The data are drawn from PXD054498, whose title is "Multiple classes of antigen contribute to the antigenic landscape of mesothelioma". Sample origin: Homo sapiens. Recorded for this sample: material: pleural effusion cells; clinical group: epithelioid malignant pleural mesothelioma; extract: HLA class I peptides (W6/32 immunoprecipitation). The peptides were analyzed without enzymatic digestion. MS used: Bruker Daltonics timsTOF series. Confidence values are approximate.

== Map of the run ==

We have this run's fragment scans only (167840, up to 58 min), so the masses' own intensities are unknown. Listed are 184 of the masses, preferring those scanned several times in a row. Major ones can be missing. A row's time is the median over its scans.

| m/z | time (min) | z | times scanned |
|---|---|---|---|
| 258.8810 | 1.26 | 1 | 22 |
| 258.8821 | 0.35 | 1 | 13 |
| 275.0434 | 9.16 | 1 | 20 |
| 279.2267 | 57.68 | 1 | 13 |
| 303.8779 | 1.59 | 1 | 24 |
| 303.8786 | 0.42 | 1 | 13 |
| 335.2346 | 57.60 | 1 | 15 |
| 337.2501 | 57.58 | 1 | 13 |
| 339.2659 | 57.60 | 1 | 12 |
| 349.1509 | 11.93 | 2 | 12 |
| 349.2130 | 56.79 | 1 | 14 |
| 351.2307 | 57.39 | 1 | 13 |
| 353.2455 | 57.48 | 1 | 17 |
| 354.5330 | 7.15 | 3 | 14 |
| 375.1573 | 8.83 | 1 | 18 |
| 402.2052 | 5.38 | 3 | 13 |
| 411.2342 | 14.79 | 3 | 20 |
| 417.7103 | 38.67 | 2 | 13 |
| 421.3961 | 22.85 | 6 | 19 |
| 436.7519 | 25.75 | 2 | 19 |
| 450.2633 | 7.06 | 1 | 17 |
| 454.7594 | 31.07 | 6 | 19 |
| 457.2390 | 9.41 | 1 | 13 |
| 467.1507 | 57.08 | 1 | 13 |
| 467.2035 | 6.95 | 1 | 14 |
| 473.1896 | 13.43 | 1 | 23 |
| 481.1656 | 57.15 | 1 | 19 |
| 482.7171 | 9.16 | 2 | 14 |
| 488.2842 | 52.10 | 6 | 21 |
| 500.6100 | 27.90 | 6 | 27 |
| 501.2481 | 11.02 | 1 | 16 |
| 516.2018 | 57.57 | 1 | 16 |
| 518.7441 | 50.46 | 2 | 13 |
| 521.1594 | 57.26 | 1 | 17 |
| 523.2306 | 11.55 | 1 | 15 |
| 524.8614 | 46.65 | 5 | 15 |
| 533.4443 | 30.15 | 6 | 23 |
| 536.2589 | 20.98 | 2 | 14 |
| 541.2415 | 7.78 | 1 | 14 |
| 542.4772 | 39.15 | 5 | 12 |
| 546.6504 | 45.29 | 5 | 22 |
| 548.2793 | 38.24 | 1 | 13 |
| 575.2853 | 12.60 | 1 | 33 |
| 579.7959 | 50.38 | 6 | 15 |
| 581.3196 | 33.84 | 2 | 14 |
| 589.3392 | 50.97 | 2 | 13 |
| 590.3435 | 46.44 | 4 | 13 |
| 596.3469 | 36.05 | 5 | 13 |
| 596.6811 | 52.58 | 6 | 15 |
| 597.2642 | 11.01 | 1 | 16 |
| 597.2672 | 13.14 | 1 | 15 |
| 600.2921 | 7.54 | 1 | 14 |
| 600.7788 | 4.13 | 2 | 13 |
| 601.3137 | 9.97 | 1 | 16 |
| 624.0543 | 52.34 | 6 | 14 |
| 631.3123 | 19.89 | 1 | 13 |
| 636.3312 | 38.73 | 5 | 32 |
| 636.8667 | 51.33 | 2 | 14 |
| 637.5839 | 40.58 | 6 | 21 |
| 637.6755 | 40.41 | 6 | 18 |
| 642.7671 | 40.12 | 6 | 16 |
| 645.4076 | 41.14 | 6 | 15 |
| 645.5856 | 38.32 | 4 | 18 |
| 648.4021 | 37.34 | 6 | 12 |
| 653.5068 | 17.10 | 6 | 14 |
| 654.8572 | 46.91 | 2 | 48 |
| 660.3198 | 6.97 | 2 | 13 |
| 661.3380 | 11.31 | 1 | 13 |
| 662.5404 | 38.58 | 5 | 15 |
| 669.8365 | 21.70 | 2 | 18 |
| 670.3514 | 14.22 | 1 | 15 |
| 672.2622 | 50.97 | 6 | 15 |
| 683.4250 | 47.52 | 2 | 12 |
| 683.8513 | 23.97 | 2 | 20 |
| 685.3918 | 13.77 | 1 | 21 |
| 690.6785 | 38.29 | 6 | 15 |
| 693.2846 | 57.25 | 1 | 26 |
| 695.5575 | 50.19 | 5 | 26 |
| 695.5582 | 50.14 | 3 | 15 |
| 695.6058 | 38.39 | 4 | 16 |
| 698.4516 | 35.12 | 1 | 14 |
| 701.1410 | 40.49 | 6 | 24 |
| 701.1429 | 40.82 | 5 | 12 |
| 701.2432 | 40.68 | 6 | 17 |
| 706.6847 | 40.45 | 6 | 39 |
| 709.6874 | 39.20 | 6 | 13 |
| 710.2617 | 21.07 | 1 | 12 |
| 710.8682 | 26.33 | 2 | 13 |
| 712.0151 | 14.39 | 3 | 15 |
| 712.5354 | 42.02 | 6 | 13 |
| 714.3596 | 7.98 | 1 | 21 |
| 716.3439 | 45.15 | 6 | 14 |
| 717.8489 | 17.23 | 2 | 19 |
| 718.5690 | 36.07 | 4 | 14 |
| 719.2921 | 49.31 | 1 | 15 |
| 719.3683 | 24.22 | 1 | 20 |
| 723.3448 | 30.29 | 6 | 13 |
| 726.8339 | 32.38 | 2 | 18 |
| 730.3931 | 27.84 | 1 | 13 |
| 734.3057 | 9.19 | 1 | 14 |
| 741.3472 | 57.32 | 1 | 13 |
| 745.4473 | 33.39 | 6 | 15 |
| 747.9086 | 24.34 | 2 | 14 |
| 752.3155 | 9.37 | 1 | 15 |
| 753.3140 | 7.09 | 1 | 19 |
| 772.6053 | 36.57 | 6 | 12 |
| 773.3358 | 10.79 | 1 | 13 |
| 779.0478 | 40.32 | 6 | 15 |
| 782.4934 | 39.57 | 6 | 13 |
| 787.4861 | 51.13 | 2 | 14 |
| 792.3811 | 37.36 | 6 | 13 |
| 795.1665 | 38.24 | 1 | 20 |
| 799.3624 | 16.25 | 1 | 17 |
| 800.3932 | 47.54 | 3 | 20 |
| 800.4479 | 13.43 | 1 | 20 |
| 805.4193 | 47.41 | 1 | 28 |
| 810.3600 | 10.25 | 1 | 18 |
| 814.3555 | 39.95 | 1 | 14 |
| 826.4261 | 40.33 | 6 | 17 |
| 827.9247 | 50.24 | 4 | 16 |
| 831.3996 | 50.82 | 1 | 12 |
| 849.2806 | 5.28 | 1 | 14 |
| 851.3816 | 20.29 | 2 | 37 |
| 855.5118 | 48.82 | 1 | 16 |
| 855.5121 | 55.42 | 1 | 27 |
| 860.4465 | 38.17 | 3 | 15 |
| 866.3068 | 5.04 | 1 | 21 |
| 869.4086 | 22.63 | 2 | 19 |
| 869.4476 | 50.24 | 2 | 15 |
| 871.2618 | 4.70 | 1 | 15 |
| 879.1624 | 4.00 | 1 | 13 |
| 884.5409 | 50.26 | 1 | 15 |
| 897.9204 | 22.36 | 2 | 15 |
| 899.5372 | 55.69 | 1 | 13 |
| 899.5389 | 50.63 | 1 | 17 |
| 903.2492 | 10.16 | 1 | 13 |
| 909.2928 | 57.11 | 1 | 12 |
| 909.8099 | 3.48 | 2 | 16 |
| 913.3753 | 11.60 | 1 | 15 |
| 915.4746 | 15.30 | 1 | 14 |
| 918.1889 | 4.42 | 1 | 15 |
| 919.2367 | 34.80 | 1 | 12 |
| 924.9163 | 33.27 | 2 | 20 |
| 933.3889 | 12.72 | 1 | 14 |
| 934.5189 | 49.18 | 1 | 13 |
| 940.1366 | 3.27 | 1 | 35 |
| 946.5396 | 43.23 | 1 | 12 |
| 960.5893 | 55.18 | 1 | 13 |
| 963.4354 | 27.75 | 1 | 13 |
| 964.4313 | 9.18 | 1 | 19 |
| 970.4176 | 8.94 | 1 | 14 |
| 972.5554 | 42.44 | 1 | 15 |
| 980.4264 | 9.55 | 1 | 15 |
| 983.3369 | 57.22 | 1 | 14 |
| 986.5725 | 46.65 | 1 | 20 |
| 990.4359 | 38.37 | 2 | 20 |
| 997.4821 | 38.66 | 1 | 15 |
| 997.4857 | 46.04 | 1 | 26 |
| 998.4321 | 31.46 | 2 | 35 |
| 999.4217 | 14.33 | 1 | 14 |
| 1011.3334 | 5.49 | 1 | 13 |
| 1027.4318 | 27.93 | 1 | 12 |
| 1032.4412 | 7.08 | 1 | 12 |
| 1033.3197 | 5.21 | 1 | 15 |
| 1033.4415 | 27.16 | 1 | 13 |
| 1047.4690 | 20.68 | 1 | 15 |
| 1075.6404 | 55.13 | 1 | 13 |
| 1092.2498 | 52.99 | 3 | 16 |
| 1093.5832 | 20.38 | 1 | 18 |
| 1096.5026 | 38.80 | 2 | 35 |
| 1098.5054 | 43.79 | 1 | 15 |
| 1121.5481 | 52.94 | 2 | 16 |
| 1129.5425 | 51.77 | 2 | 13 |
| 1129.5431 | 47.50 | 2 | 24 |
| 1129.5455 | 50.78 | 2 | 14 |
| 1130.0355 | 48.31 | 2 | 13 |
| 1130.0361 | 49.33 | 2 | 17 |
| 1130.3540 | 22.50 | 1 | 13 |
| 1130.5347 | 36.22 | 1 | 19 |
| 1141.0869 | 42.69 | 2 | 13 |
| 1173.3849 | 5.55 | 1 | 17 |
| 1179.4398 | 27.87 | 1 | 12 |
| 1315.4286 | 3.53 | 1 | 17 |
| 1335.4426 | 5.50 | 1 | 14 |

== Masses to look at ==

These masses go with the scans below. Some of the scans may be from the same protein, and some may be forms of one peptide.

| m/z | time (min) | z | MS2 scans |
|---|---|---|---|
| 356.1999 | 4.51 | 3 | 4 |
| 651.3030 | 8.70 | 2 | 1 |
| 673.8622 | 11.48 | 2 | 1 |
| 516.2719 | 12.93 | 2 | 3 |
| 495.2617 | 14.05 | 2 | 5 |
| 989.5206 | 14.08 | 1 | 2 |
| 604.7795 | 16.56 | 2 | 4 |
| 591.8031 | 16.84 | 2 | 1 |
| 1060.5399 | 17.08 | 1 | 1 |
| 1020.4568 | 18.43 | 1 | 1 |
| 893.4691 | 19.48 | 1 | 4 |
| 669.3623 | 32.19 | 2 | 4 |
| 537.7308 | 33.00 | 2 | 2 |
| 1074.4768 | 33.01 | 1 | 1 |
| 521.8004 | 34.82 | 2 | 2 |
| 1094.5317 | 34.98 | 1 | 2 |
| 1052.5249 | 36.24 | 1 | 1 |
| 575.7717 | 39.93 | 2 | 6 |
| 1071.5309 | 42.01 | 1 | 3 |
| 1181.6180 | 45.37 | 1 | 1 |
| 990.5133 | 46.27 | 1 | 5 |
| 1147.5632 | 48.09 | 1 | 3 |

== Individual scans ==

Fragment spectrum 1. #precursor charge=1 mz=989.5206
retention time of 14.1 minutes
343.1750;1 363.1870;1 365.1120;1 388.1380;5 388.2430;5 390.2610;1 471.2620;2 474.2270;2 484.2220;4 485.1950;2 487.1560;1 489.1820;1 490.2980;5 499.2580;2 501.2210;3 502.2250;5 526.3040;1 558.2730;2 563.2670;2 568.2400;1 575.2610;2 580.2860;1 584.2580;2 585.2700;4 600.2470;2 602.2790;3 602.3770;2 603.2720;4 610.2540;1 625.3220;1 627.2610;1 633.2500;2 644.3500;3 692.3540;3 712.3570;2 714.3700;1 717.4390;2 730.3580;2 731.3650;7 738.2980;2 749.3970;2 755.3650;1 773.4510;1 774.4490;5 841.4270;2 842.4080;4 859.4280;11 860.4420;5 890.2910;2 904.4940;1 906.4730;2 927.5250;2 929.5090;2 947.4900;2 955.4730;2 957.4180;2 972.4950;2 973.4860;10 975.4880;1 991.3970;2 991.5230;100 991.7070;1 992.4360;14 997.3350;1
Fragment ions: 388.1380 = b4, 388.2430 = y3, 501.2210 = b5, 584.2580 = b6-H2O, 602.3770 = y5, 712.3570 = b7-H2O, 730.3580 = b7, 773.4510 = y7, 972.4950 = p-NH3
Sequence: SEGNITKQL
Certainty: very likely
Source protein: Rho family-interacting cell polarization regulator 2 (RIPOR2, Q9Y4F9)

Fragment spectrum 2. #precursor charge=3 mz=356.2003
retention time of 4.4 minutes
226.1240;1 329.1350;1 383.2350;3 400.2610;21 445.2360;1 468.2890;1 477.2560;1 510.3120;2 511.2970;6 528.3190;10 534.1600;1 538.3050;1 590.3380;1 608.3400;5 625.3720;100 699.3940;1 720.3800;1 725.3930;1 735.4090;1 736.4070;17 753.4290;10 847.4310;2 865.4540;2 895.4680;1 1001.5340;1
Fragment ions: 383.2350 = y3-NH3, 400.2610 = y3, 477.2560 = y8++, 510.3120 = y4-H2O, 511.2970 = y4-NH3, 528.3190 = y4, 608.3400 = y5-NH3, 625.3720 = y5, 736.4070 = y6-NH3, 753.4290 = y6
Sequence: IAEQPQPKR
Certainty: near certain
Source protein: CDC42 small effector protein 2 (CDC42SE2, Q9NRR3)

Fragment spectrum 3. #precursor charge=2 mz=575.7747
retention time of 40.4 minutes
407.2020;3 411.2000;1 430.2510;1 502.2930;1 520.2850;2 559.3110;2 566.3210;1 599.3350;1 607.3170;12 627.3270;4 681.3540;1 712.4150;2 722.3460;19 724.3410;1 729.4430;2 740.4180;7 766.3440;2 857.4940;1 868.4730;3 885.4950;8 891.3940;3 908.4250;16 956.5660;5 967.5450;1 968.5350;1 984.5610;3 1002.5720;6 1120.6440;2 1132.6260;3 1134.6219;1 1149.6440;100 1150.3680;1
Fragment ions: 407.2020 = y3, 411.2000 = b3-H2O, 520.2850 = y4, 607.3170 = y5, 722.3460 = y6, 891.3940 = y7-NH3, 908.4250 = y7
Sequence: ELWDSIMTR
Certainty: near certain
Source protein: Spliceosome associated factor 3, U4/U6 recycling protein (SART3, Q15020)

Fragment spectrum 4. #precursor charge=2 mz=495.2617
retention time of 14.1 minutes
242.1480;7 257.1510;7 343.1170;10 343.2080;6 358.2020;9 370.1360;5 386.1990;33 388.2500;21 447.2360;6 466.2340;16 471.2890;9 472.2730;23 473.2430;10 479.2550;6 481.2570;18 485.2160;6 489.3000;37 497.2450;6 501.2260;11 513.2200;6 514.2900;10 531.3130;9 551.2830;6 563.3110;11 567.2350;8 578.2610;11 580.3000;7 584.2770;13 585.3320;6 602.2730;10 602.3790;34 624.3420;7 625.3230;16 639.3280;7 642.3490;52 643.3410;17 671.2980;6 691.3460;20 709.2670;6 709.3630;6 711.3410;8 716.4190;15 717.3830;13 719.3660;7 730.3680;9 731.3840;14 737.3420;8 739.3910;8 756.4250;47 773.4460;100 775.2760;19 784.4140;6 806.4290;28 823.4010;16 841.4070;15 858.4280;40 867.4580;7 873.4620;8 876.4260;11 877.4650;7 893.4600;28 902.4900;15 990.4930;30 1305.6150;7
Same neutral mass as scan 1, in a different charge state and at about the same time. Recurring here: scan 1's b5, b7, y3, y5 and y7.
Fragment ions: 242.1480 = y2-H2O, 358.2020 = internal TKQ, 370.1360 = b4-H2O, 386.1990 = internal GNIT, 388.2500 = y3, 471.2890 = y4-H2O, 472.2730 = y4-NH3, 489.3000 = y4, 501.2260 = b5, 602.2730 = b6, 602.3790 = y5, 716.4190 = y6, 730.3680 = b7, 756.4250 = y7-NH3, 773.4460 = y7, 841.4070 = b8-NH3, 858.4280 = b8, 902.4900 = y8
Sequence: SEGNITKQL
Certainty: near certain
Source protein: Rho family-interacting cell polarization regulator 2 (RIPOR2, Q9Y4F9)

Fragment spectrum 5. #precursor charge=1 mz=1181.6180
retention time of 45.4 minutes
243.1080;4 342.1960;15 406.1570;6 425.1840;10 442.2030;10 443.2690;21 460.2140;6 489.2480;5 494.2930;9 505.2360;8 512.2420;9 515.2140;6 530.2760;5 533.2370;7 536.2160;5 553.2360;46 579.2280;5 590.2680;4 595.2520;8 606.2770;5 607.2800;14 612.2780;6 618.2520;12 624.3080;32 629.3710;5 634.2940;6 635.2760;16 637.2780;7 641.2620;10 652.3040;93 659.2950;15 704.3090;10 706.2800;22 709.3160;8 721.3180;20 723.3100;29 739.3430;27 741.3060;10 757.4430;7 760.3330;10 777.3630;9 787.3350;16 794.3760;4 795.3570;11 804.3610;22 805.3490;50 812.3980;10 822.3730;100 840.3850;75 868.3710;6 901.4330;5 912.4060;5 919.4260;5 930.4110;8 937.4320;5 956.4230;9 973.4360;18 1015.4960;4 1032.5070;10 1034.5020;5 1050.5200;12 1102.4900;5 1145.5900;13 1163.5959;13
Fragment ions: 243.1080 = internal NQ, 425.1840 = b3, 505.2360 = internal YNQV, 553.2360 = b4, 624.3080 = a5, 629.3710 = y6, 634.2940 = b5-H2O, 635.2760 = b5-NH3, 652.3040 = b5, 721.3180 = b6-H2O, 739.3430 = b6, 757.4430 = y7, 812.3980 = a7, 822.3730 = b7-H2O, 840.3850 = b7, 919.4260 = b8-H2O, 937.4320 = b8, 1032.5070 = b9-H2O, 1050.5200 = b9, 1163.5959 = p-H2O
Sequence: FYNQVSTPLL
Certainty: near certain
Source protein: Inter-alpha-trypsin inhibitor heavy chain H2 (ITIH2, P19823)

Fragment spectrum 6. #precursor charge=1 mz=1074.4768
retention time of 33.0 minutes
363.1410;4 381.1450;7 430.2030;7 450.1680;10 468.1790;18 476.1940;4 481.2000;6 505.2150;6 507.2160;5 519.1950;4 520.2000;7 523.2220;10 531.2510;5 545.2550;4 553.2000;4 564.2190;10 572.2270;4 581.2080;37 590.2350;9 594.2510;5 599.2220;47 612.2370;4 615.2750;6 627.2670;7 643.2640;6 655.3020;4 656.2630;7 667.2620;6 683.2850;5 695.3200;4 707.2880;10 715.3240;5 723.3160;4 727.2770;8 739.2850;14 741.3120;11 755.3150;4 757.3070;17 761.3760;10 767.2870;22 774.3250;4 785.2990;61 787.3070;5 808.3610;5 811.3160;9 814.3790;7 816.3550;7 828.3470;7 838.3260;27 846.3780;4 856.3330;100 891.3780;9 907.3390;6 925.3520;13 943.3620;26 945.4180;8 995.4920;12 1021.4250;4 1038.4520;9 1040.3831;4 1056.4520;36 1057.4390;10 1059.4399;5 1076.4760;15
Fragment ions: 381.1450 = b3, 450.1680 = b4-H2O, 468.1790 = b4, 476.1940 = internal SMWA, 519.1950 = internal NSMW, 581.2080 = b5-H2O, 599.2220 = b5, 757.3070 = a6, 767.2870 = b6-H2O, 785.2990 = b6, 808.3610 = y7, 828.3470 = a7, 838.3260 = b7-H2O, 856.3330 = b7, 925.3520 = b8-H2O, 943.3620 = b8, 945.4180 = y8, 1056.4520 = p-H2O, 1057.4390 = p-NH3
Sequence: EHNSMWASL
Certainty: very likely
Source protein: Inverted formin-2 (INF2, Q27J81)

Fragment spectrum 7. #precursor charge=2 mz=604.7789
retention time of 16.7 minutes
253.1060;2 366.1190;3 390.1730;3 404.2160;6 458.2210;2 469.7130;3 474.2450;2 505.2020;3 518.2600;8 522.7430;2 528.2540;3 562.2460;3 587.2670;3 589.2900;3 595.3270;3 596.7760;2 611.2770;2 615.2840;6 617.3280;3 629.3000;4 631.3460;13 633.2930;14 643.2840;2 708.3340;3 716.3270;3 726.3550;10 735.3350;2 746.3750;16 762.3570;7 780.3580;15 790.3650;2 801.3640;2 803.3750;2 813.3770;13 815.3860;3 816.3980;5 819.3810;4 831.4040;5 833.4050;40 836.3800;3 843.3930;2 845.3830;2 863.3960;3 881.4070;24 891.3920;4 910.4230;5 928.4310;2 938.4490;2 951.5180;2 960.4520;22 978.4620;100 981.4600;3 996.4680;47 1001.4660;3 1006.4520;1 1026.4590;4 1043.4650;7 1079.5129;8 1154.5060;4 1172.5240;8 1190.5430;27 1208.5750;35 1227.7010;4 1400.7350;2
Fragment ions: 390.1730 = y3, 469.7130 = b8-H2O++, 505.2020 = y4, 528.2540 = internal FKDH, 589.2900 = internal PTFKD, 615.2840 = y5-H2O, 633.2930 = y5, 726.3550 = internal PTFKDH, 762.3570 = y6-H2O, 780.3580 = y6, 801.3640 = b7-H2O, 819.3810 = b7, 863.3960 = y7-H2O, 881.4070 = y7, 960.4520 = y8-H2O, 978.4620 = y8, 1026.4590 = b9-NH3, 1043.4650 = b9, 1079.5129 = y9
Sequence: ETPTFKDHSF
Certainty: near certain
Source protein: Rho family-interacting cell polarization regulator 2 (RIPOR2, Q9Y4F9)

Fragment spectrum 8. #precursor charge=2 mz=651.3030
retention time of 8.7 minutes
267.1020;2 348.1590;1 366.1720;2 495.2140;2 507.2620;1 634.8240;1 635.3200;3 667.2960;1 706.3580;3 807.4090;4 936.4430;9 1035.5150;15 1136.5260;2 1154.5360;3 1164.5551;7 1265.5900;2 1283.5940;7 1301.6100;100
Fragment ions: 267.1020 = b2, 348.1590 = b3-H2O, 366.1720 = b3, 495.2140 = b4, 507.2620 = y4, 635.3200 = y5, 667.2960 = b6, 706.3580 = y6, 807.4090 = y7, 936.4430 = y8, 1035.5150 = y9, 1136.5260 = b10, 1164.5551 = y10, 1301.6100 = p
Sequence: HEVETAQGQRF
Certainty: very likely
Source protein: Probable RNA-binding protein EIF1AD (EIF1AD, Q8N9N8)

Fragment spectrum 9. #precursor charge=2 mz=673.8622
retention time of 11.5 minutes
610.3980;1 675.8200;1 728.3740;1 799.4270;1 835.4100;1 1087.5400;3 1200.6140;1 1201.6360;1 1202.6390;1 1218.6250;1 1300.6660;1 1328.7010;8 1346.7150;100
Fragment ions: 799.4270 = b7, 835.4100 = y8, 1087.5400 = b10, 1200.6140 = b11, 1201.6360 = b11 13C, 1202.6390 = b11 13C2, 1346.7150 = p
Sequence: EIIRSEASSNLK
Certainty: very likely
Source protein: Inverted formin-2 (INF2, Q27J81)

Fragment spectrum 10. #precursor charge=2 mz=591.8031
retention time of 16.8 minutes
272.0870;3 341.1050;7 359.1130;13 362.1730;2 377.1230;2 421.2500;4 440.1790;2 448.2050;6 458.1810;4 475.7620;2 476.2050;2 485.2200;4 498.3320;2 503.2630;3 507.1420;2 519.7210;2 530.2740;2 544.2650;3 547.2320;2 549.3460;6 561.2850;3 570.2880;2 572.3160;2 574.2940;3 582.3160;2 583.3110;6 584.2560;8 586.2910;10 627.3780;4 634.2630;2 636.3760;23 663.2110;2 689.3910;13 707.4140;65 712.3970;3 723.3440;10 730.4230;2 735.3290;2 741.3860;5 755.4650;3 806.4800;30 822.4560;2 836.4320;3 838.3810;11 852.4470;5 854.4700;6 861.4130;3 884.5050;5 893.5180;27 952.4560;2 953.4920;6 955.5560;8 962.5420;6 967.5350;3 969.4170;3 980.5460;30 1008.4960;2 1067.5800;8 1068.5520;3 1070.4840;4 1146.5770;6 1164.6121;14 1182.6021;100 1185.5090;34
Fragment ions: 272.0870 = b3-H2O, 359.1130 = b4-H2O, 377.1230 = b4, 421.2500 = y3, 448.2050 = a5, 458.1810 = b5-H2O, 476.2050 = b5, 547.2320 = b6, 549.3460 = y4, 634.2630 = b7, 636.3760 = y5, 689.3910 = y6-H2O, 707.4140 = y6, 806.4800 = y7, 861.4130 = b9, 893.5180 = y8, 962.5420 = y9-H2O, 980.5460 = y9, 1008.4960 = b10, 1067.5800 = y10, 1182.6021 = p
Sequence: DSSSVASKVFR
Certainty: near certain
Source protein: Atos homolog protein A (ATOSA, Q32MH5)

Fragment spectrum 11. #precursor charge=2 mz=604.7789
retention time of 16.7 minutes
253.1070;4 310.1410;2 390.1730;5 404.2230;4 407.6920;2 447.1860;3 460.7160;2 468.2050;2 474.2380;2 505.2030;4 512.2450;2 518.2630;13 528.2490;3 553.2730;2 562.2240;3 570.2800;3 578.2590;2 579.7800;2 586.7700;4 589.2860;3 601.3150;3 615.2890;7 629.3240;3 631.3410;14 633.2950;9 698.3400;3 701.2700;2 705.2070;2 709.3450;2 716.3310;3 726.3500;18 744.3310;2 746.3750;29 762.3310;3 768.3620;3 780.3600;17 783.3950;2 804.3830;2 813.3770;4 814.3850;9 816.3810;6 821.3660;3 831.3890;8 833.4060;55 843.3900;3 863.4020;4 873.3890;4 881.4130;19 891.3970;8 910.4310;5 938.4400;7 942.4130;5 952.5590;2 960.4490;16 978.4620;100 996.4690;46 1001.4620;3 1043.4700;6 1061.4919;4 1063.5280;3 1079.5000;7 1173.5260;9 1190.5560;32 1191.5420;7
The same precursor as scan 7 and at about the same time. Recurring here: that scan's b9, y3, y4, y5, y6, y7, y8 and y9.
Fragment ions: 310.1410 = b3-H2O, 390.1730 = y3, 505.2030 = y4, 528.2490 = internal FKDH, 589.2860 = internal PTFKD, 615.2890 = y5-H2O, 633.2950 = y5, 726.3500 = internal PTFKDH, 780.3600 = y6, 863.4020 = y7-H2O, 881.4130 = y7, 938.4400 = b8-H2O, 960.4490 = y8-H2O, 978.4620 = y8, 1043.4700 = b9, 1061.4919 = y9-H2O, 1079.5000 = y9
Sequence: ETPTFKDHSF
Certainty: near certain
Source protein: Rho family-interacting cell polarization regulator 2 (RIPOR2, Q9Y4F9)

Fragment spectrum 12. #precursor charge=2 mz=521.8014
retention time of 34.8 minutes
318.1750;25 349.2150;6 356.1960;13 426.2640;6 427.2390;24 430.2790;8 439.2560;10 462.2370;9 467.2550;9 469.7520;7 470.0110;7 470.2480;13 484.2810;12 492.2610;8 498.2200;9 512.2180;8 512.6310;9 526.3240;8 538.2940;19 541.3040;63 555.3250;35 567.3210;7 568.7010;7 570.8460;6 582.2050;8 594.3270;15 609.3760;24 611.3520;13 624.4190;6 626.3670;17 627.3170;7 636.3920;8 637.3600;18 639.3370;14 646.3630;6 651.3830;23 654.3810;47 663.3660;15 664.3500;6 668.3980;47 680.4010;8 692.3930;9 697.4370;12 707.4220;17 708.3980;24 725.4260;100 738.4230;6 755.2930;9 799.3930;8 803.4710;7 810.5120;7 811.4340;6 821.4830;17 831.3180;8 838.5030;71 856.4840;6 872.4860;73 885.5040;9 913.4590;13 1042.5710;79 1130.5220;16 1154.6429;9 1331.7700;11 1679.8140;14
Fragment ions: 318.1750 = y2, 426.2640 = internal QIAL, 484.2810 = y4-H2O, 541.3040 = b5, 636.3920 = b6-H2O, 637.3600 = b6-NH3, 654.3810 = b6, 707.4220 = b7-H2O, 708.3980 = b7-NH3, 725.4260 = b7, 810.5120 = a8, 821.4830 = b8-NH3, 838.5030 = b8, 872.4860 = y7
Sequence: AVKNQIALW
Certainty: near certain
Source protein: Protein AATF (AATF, Q9NY61)

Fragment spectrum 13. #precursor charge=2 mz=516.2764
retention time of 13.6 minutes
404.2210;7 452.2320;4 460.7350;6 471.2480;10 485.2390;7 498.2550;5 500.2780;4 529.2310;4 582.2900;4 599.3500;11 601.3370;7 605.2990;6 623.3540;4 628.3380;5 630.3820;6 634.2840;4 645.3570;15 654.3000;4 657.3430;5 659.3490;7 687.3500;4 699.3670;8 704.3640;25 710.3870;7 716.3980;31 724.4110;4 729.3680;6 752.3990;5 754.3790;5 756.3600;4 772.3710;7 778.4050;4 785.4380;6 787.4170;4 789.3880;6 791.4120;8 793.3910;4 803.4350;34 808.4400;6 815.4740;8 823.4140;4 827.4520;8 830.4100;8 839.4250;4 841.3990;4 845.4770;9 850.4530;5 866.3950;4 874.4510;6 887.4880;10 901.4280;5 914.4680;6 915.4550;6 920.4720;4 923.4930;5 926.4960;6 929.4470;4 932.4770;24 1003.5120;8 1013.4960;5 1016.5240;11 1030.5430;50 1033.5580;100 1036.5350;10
Fragment ions: 404.2210 = y3, 628.3380 = b6, 687.3500 = y6-NH3, 699.3670 = b7, 704.3640 = y6, 785.4380 = y7-H2O, 803.4350 = y7, 827.4520 = b8, 914.4680 = y8-H2O, 915.4550 = y8-NH3, 932.4770 = y8
Sequence: VEVGDKAKW
Certainty: near certain
Source protein: Zinc finger protein RFP (TRIM27, P14373)

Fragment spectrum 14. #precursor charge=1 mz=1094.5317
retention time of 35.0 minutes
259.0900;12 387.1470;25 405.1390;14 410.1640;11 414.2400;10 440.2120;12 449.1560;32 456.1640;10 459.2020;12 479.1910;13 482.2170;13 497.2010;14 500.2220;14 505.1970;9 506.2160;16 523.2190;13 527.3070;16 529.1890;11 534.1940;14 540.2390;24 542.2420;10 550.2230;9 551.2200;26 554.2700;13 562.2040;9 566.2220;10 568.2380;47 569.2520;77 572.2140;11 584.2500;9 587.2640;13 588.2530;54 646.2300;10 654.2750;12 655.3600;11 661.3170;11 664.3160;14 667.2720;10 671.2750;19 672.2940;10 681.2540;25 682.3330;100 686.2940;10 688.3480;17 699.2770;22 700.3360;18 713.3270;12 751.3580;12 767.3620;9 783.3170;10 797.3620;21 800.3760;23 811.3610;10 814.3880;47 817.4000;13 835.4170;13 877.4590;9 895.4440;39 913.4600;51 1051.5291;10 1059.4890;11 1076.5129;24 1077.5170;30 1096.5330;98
Fragment ions: 259.0900 = b2, 387.1470 = b3, 482.2170 = b4-H2O, 500.2220 = b4, 569.2520 = b5-H2O, 587.2640 = b5, 682.3330 = b6-H2O, 700.3360 = b6, 797.3620 = b7-NH3, 814.3880 = b7, 895.4440 = b8-H2O, 913.4600 = b8, 1076.5129 = p-H2O, 1077.5170 = p-NH3
Sequence: EEQLSINVY
Certainty: very likely
Source protein: Spliceosome associated factor 3, U4/U6 recycling protein (SART3, Q15020)

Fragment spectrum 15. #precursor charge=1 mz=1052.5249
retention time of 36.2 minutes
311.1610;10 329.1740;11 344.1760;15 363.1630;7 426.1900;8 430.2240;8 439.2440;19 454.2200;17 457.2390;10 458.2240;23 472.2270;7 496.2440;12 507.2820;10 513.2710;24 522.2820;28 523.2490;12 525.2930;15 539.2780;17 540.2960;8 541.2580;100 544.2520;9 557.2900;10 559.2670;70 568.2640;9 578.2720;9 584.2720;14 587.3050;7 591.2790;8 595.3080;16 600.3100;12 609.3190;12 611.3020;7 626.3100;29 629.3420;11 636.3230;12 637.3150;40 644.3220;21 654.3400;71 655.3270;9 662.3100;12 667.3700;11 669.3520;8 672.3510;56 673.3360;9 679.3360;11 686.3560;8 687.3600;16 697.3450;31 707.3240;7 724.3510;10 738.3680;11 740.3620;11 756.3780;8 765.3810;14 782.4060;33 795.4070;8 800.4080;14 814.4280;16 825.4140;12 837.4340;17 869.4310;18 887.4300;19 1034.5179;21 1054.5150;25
Fragment ions: 329.1740 = b3, 344.1760 = internal TIE, 363.1630 = y3-H2O, 430.2240 = a4, 458.2240 = b4, 541.2580 = b5-H2O, 559.2670 = b5, 578.2720 = y5-NH3, 595.3080 = y5, 654.3400 = b6-H2O, 655.3270 = b6-NH3, 672.3510 = b6, 707.3240 = y6-NH3, 724.3510 = y6, 782.4060 = b7-H2O, 800.4080 = b7, 837.4340 = y7, 869.4310 = b8-H2O, 887.4300 = b8, 1034.5179 = p-H2O
Sequence: NTIETLQSF
Certainty: near certain
Source protein: Presequence protease, mitochondrial (PITRM1, Q5JRX3)

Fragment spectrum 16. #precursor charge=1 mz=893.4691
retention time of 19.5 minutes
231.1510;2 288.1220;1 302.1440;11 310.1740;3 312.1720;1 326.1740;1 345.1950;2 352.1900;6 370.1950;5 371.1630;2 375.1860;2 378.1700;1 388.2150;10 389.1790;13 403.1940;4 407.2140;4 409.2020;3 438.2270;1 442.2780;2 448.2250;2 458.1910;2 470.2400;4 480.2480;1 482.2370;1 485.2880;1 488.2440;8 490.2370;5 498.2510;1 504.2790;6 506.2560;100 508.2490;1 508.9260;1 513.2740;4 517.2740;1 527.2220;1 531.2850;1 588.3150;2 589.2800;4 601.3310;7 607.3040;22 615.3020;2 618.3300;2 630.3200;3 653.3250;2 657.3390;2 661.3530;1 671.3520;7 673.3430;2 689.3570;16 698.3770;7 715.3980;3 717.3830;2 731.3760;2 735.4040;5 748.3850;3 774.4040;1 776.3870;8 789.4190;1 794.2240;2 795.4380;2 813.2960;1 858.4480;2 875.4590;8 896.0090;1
Fragment ions: 302.1440 = internal PGF, 352.1900 = y3, 388.2150 = b4, 389.1790 = internal PGFS, 403.1940 = internal TPGF, 409.2020 = y4, 488.2440 = y5-H2O, 506.2560 = y5, 607.3040 = y6, 661.3530 = a7, 671.3520 = b7-H2O, 689.3570 = b7, 717.3830 = y7-H2O, 735.4040 = y7, 748.3850 = a8, 776.3870 = b8, 789.4190 = y8-NH3, 875.4590 = p-H2O
Sequence: SAKTPGFSV
Certainty: near certain
Source protein: Protein AATF (AATF, Q9NY61)

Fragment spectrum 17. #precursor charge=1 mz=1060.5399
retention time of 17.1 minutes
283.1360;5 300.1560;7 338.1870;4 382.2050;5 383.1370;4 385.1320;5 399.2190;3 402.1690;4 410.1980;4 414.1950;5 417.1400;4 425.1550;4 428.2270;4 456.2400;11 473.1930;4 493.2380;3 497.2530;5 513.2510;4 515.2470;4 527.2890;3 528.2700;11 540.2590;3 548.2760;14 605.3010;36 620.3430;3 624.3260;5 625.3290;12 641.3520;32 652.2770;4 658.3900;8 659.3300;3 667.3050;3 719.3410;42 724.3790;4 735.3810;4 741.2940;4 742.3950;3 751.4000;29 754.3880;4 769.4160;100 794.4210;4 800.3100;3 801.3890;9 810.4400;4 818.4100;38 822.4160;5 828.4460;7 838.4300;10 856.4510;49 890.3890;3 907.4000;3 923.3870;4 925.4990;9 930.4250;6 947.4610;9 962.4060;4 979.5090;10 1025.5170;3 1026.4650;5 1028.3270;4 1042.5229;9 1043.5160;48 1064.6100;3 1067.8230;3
Fragment ions: 402.1690 = y3-H2O, 428.2270 = internal NGKQ, 456.2400 = b4, 513.2510 = b5, 548.2760 = y4, 605.3010 = y5, 624.3260 = b6-NH3, 641.3520 = b6, 719.3410 = y6, 751.4000 = b7-H2O, 769.4160 = b7, 801.3890 = y7-NH3, 818.4100 = y7, 828.4460 = a8, 838.4300 = b8-H2O, 856.4510 = b8, 930.4250 = y8-NH3, 947.4610 = y8, 1042.5229 = p-H2O, 1043.5160 = p-NH3
Sequence: IEVNGKQSW
Certainty: near certain
Source protein: Rho family-interacting cell polarization regulator 2 (RIPOR2, Q9Y4F9)

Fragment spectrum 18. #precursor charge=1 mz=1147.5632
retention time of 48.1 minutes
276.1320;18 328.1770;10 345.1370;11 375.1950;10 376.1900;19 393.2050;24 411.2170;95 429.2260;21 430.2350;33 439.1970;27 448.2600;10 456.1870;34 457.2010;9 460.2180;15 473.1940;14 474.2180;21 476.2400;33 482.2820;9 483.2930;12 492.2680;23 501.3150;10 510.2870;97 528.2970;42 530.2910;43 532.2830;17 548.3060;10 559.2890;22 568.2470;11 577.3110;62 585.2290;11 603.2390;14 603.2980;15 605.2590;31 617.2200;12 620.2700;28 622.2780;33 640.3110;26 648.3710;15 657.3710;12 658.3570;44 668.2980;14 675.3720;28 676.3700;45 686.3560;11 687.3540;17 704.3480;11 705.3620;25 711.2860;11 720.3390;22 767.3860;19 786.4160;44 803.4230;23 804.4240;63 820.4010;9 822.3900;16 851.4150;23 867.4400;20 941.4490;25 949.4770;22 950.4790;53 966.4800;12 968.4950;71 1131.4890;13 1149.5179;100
Fragment ions: 328.1770 = b3, 345.1370 = y2, 375.1950 = internal VFQ, 411.2170 = b4-H2O, 429.2260 = b4, 439.1970 = internal FQY, 473.1940 = y3, 476.2400 = internal TVFQ, 510.2870 = b5-H2O, 528.2970 = b5, 603.2390 = y4-NH3, 620.2700 = y4, 657.3710 = b6-H2O, 675.3720 = b6, 786.4160 = b7-NH3, 803.4230 = b7, 820.4010 = y6, 949.4770 = b8-NH3, 966.4800 = b8
Sequence: EVVTVFQYY
Certainty: near certain
Source protein: Rho family-interacting cell polarization regulator 2 (RIPOR2, Q9Y4F9)

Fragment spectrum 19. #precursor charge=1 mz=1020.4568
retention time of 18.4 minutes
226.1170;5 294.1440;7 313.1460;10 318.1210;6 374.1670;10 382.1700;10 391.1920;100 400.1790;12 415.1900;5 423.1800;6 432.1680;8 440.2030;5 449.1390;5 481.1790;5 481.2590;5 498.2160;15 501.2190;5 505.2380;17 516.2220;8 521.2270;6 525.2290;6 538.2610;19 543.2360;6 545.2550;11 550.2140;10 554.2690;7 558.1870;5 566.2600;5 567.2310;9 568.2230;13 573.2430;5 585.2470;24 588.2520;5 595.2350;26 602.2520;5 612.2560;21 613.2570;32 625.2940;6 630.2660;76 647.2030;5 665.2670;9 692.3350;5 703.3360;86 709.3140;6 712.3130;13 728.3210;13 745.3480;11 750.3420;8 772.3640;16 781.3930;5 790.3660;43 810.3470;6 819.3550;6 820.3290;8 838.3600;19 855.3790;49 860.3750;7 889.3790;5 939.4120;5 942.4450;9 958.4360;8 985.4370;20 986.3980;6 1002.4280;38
Fragment ions: 226.1170 = internal PQ, 294.1440 = y2, 313.1460 = internal PTN, 318.1210 = b3, 391.1920 = y3, 400.1790 = internal SPTN, 415.1900 = b4, 498.2160 = b5-H2O, 505.2380 = y4, 516.2220 = b5, 538.2610 = internal PTNPQ, 612.2560 = b6-H2O, 613.2570 = b6-NH3, 630.2660 = b6, 703.3360 = y6, 709.3140 = b7-H2O, 772.3640 = y7-H2O, 790.3660 = y7, 838.3600 = b8-NH3, 855.3790 = b8, 1002.4280 = p-H2O
Sequence: TESPTNPQF
Certainty: near certain
Source protein: Atos homolog protein A (ATOSA, Q32MH5)

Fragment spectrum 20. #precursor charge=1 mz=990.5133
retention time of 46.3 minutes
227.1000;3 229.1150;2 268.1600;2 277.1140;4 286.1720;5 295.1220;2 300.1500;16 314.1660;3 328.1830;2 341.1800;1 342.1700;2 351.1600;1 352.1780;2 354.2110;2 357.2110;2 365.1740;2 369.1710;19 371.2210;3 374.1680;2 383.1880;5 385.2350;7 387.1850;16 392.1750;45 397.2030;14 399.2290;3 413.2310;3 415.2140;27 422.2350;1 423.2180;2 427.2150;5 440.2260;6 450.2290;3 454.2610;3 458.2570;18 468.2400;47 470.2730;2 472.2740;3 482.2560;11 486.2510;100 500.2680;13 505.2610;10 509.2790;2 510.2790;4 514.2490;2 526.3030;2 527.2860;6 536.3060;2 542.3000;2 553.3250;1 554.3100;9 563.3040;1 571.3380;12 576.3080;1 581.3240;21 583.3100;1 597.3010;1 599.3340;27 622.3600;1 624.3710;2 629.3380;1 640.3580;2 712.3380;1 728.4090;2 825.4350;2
Fragment ions: 227.1000 = internal PE, 229.1150 = internal VE, 277.1140 = y2-H2O, 286.1720 = b3, 295.1220 = y2, 300.1500 = internal VEA, 314.1660 = internal EAI, 328.1830 = internal VVE, 374.1680 = y3-H2O, 392.1750 = y3, 397.2030 = b4-H2O, 413.2310 = internal VEAI, 415.2140 = b4, 458.2570 = a5, 468.2400 = b5-H2O, 486.2510 = b5, 505.2610 = y4, 571.3380 = a6, 576.3080 = y5, 581.3240 = b6-H2O, 599.3340 = b6, 825.4350 = b8
Sequence: SVVEAIPEF
Certainty: near certain
Source protein: Rho family-interacting cell polarization regulator 2 (RIPOR2, Q9Y4F9)

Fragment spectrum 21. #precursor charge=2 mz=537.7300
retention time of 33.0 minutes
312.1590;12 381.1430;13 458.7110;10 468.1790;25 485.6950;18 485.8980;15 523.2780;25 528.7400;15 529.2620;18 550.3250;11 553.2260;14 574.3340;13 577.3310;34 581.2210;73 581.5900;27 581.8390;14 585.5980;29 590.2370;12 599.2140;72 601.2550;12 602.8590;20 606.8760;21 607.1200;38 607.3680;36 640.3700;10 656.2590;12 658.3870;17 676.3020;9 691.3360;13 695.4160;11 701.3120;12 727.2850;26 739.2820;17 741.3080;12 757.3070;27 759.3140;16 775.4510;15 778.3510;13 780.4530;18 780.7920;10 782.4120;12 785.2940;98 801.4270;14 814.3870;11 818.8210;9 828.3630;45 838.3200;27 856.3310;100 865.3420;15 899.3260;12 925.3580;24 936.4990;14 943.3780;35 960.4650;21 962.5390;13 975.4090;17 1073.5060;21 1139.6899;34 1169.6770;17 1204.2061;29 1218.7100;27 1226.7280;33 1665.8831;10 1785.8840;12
Same neutral mass as scan 6, in a different charge state and at about the same time. The peaks in common include that scan's b3, b4, b5, b6, b7 and b8.
Fragment ions: 381.1430 = b3, 468.1790 = b4, 599.2140 = b5, 676.3020 = y6-H2O, 757.3070 = a6, 785.2940 = b6, 838.3200 = b7-H2O, 856.3310 = b7, 925.3580 = b8-H2O, 943.3780 = b8
Sequence: EHNSMWASL
Certainty: near certain
Source protein: Inverted formin-2 (INF2, Q27J81)

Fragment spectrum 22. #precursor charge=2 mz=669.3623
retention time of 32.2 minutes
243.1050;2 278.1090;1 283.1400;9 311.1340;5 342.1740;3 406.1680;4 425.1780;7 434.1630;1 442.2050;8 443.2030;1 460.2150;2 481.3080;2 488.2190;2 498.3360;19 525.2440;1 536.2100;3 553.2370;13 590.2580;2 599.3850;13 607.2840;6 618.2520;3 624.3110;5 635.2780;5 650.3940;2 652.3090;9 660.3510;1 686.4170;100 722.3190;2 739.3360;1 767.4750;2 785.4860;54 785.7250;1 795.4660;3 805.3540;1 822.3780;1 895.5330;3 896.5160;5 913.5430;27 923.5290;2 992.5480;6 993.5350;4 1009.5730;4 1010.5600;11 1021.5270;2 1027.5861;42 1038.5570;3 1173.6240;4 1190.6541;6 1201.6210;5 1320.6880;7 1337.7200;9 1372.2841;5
Compared with scan 5, this peptide measures about 156.10 Da heavier. Shared peaks include that scan's b3, b4, b5 and b6. Shifted by that mass: scan 5's y6 to 785.4860 (y7 here), y7 to 913.5430 (y8 here).
Fragment ions: 243.1050 = internal NQ, 278.1090 = internal YN, 283.1400 = a2, 311.1340 = b2, 342.1740 = internal NQV, 406.1680 = internal YNQ, 425.1780 = b3, 481.3080 = y4-NH3, 498.3360 = y4, 525.2440 = a4, 536.2100 = b4-NH3, 553.2370 = b4, 599.3850 = y5, 624.3110 = a5, 635.2780 = b5-NH3, 652.3090 = b5, 660.3510 = p-H2O++, 686.4170 = y6, 722.3190 = b6-NH3, 739.3360 = b6, 767.4750 = y7-H2O, 785.4860 = y7, 822.3780 = b7-H2O, 895.5330 = y8-H2O, 896.5160 = y8-NH3, 913.5430 = y8, 1009.5730 = y9-H2O, 1010.5600 = y9-NH3, 1027.5861 = y9, 1173.6240 = y10-NH3, 1190.6541 = y10, 1337.7200 = p
Sequence: FYNQVSTPLLR
Certainty: near certain
Source protein: Inter-alpha-trypsin inhibitor heavy chain H2 (ITIH2, P19823)

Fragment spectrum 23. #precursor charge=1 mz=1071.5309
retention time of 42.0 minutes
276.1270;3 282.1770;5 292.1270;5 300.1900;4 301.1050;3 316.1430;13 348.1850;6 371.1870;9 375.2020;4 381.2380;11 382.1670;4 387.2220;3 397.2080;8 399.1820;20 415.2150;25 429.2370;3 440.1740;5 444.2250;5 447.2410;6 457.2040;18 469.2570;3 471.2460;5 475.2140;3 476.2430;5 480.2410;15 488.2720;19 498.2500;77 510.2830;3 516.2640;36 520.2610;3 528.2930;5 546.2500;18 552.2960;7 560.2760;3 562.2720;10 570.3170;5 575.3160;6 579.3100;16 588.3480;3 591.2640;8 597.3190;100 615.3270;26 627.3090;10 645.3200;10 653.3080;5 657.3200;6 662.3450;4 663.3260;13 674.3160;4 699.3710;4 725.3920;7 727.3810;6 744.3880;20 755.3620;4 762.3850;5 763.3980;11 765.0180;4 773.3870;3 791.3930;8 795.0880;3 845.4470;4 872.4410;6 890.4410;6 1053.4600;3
Fragment ions: 276.1270 = internal FQ, 282.1770 = internal VVT-H2O, 292.1270 = y2-H2O, 300.1900 = internal VVT, 316.1430 = b3, 348.1850 = internal TVF, 375.2020 = internal VFQ, 387.2220 = a4, 397.2080 = b4-H2O, 415.2150 = b4, 457.2040 = y3, 476.2430 = internal TVFQ, 488.2720 = a5, 498.2500 = b5-H2O, 516.2640 = b5, 597.3190 = b6-H2O, 615.3270 = b6, 657.3200 = y5, 744.3880 = b7-H2O, 762.3850 = b7, 872.4410 = b8-H2O, 890.4410 = b8
Sequence: SEVVTVFQY
Certainty: near certain
Source protein: Rho family-interacting cell polarization regulator 2 (RIPOR2, Q9Y4F9)

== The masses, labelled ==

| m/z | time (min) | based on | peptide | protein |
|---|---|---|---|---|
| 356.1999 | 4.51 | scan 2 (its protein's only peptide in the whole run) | IAEQPQPKR | CDC42SE2 (rests on one peptide) |
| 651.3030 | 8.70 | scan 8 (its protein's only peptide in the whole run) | HEVETAQGQRF | EIF1AD (rests on one peptide) |
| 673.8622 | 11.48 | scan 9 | EIIRSEASSNLK | INF2 |
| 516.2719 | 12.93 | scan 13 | VEVGDKAKW | TRIM27 |
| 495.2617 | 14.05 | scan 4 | SEGNITKQL | RIPOR2 |
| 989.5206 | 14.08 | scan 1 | SEGNITKQL | RIPOR2 |
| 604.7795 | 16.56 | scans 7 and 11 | ETPTFKDHSF | RIPOR2 |
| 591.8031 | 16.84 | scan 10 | DSSSVASKVFR | ATOSA |
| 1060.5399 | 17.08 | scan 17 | IEVNGKQSW | RIPOR2 |
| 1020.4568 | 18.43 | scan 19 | TESPTNPQF | ATOSA |
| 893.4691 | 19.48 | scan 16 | SAKTPGFSV | AATF |
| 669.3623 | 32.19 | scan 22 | FYNQVSTPLLR | ITIH2 |
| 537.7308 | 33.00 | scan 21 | EHNSMWASL | INF2 |
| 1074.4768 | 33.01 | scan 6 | EHNSMWASL | INF2 |
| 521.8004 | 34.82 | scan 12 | AVKNQIALW | AATF |
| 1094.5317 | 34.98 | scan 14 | EEQLSINVY | SART3 |
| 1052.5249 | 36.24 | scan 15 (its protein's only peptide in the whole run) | NTIETLQSF | PITRM1 (rests on one peptide) |
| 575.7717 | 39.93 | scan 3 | ELWDSIMTR | SART3 |
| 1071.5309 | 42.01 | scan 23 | SEVVTVFQY | RIPOR2 |
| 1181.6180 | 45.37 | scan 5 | FYNQVSTPLL | ITIH2 |
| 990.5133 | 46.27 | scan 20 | SVVEAIPEF | RIPOR2 |
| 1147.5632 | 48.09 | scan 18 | EVVTVFQYY | RIPOR2 |

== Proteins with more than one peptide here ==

- Scans 1, 4, 7, 11, 17, 18, 20 and 23: 6 peptides of Rho family-interacting cell polarization regulator 2 (RIPOR2, Q9Y4F9). These scans cover residues 240-248, 349-358, 559-567, 799-807 and 879-888 of its 1068 residues.
- Scans 3 and 14: 2 peptides of Spliceosome associated factor 3, U4/U6 recycling protein (SART3, Q15020). These scans cover residues 102-110 and 494-502 of its 963 residues.
- Scans 5 and 22: 2 peptides of Inter-alpha-trypsin inhibitor heavy chain H2 (ITIH2, P19823). These scans cover residues 489-499 of its 946 residues.
- Scans 6, 9 and 21: 2 peptides of Inverted formin-2 (INF2, Q27J81). These scans cover residues 579-587 and 834-845 of its 1249 residues.
- Scans 10 and 19: 2 peptides of Atos homolog protein A (ATOSA, Q32MH5). These scans cover residues 512-522 and 1064-1072 of its 1076 residues.
- Scans 12 and 16: 2 peptides of Protein AATF (AATF, Q9NY61). These scans cover residues 143-151 and 226-234 of its 560 residues.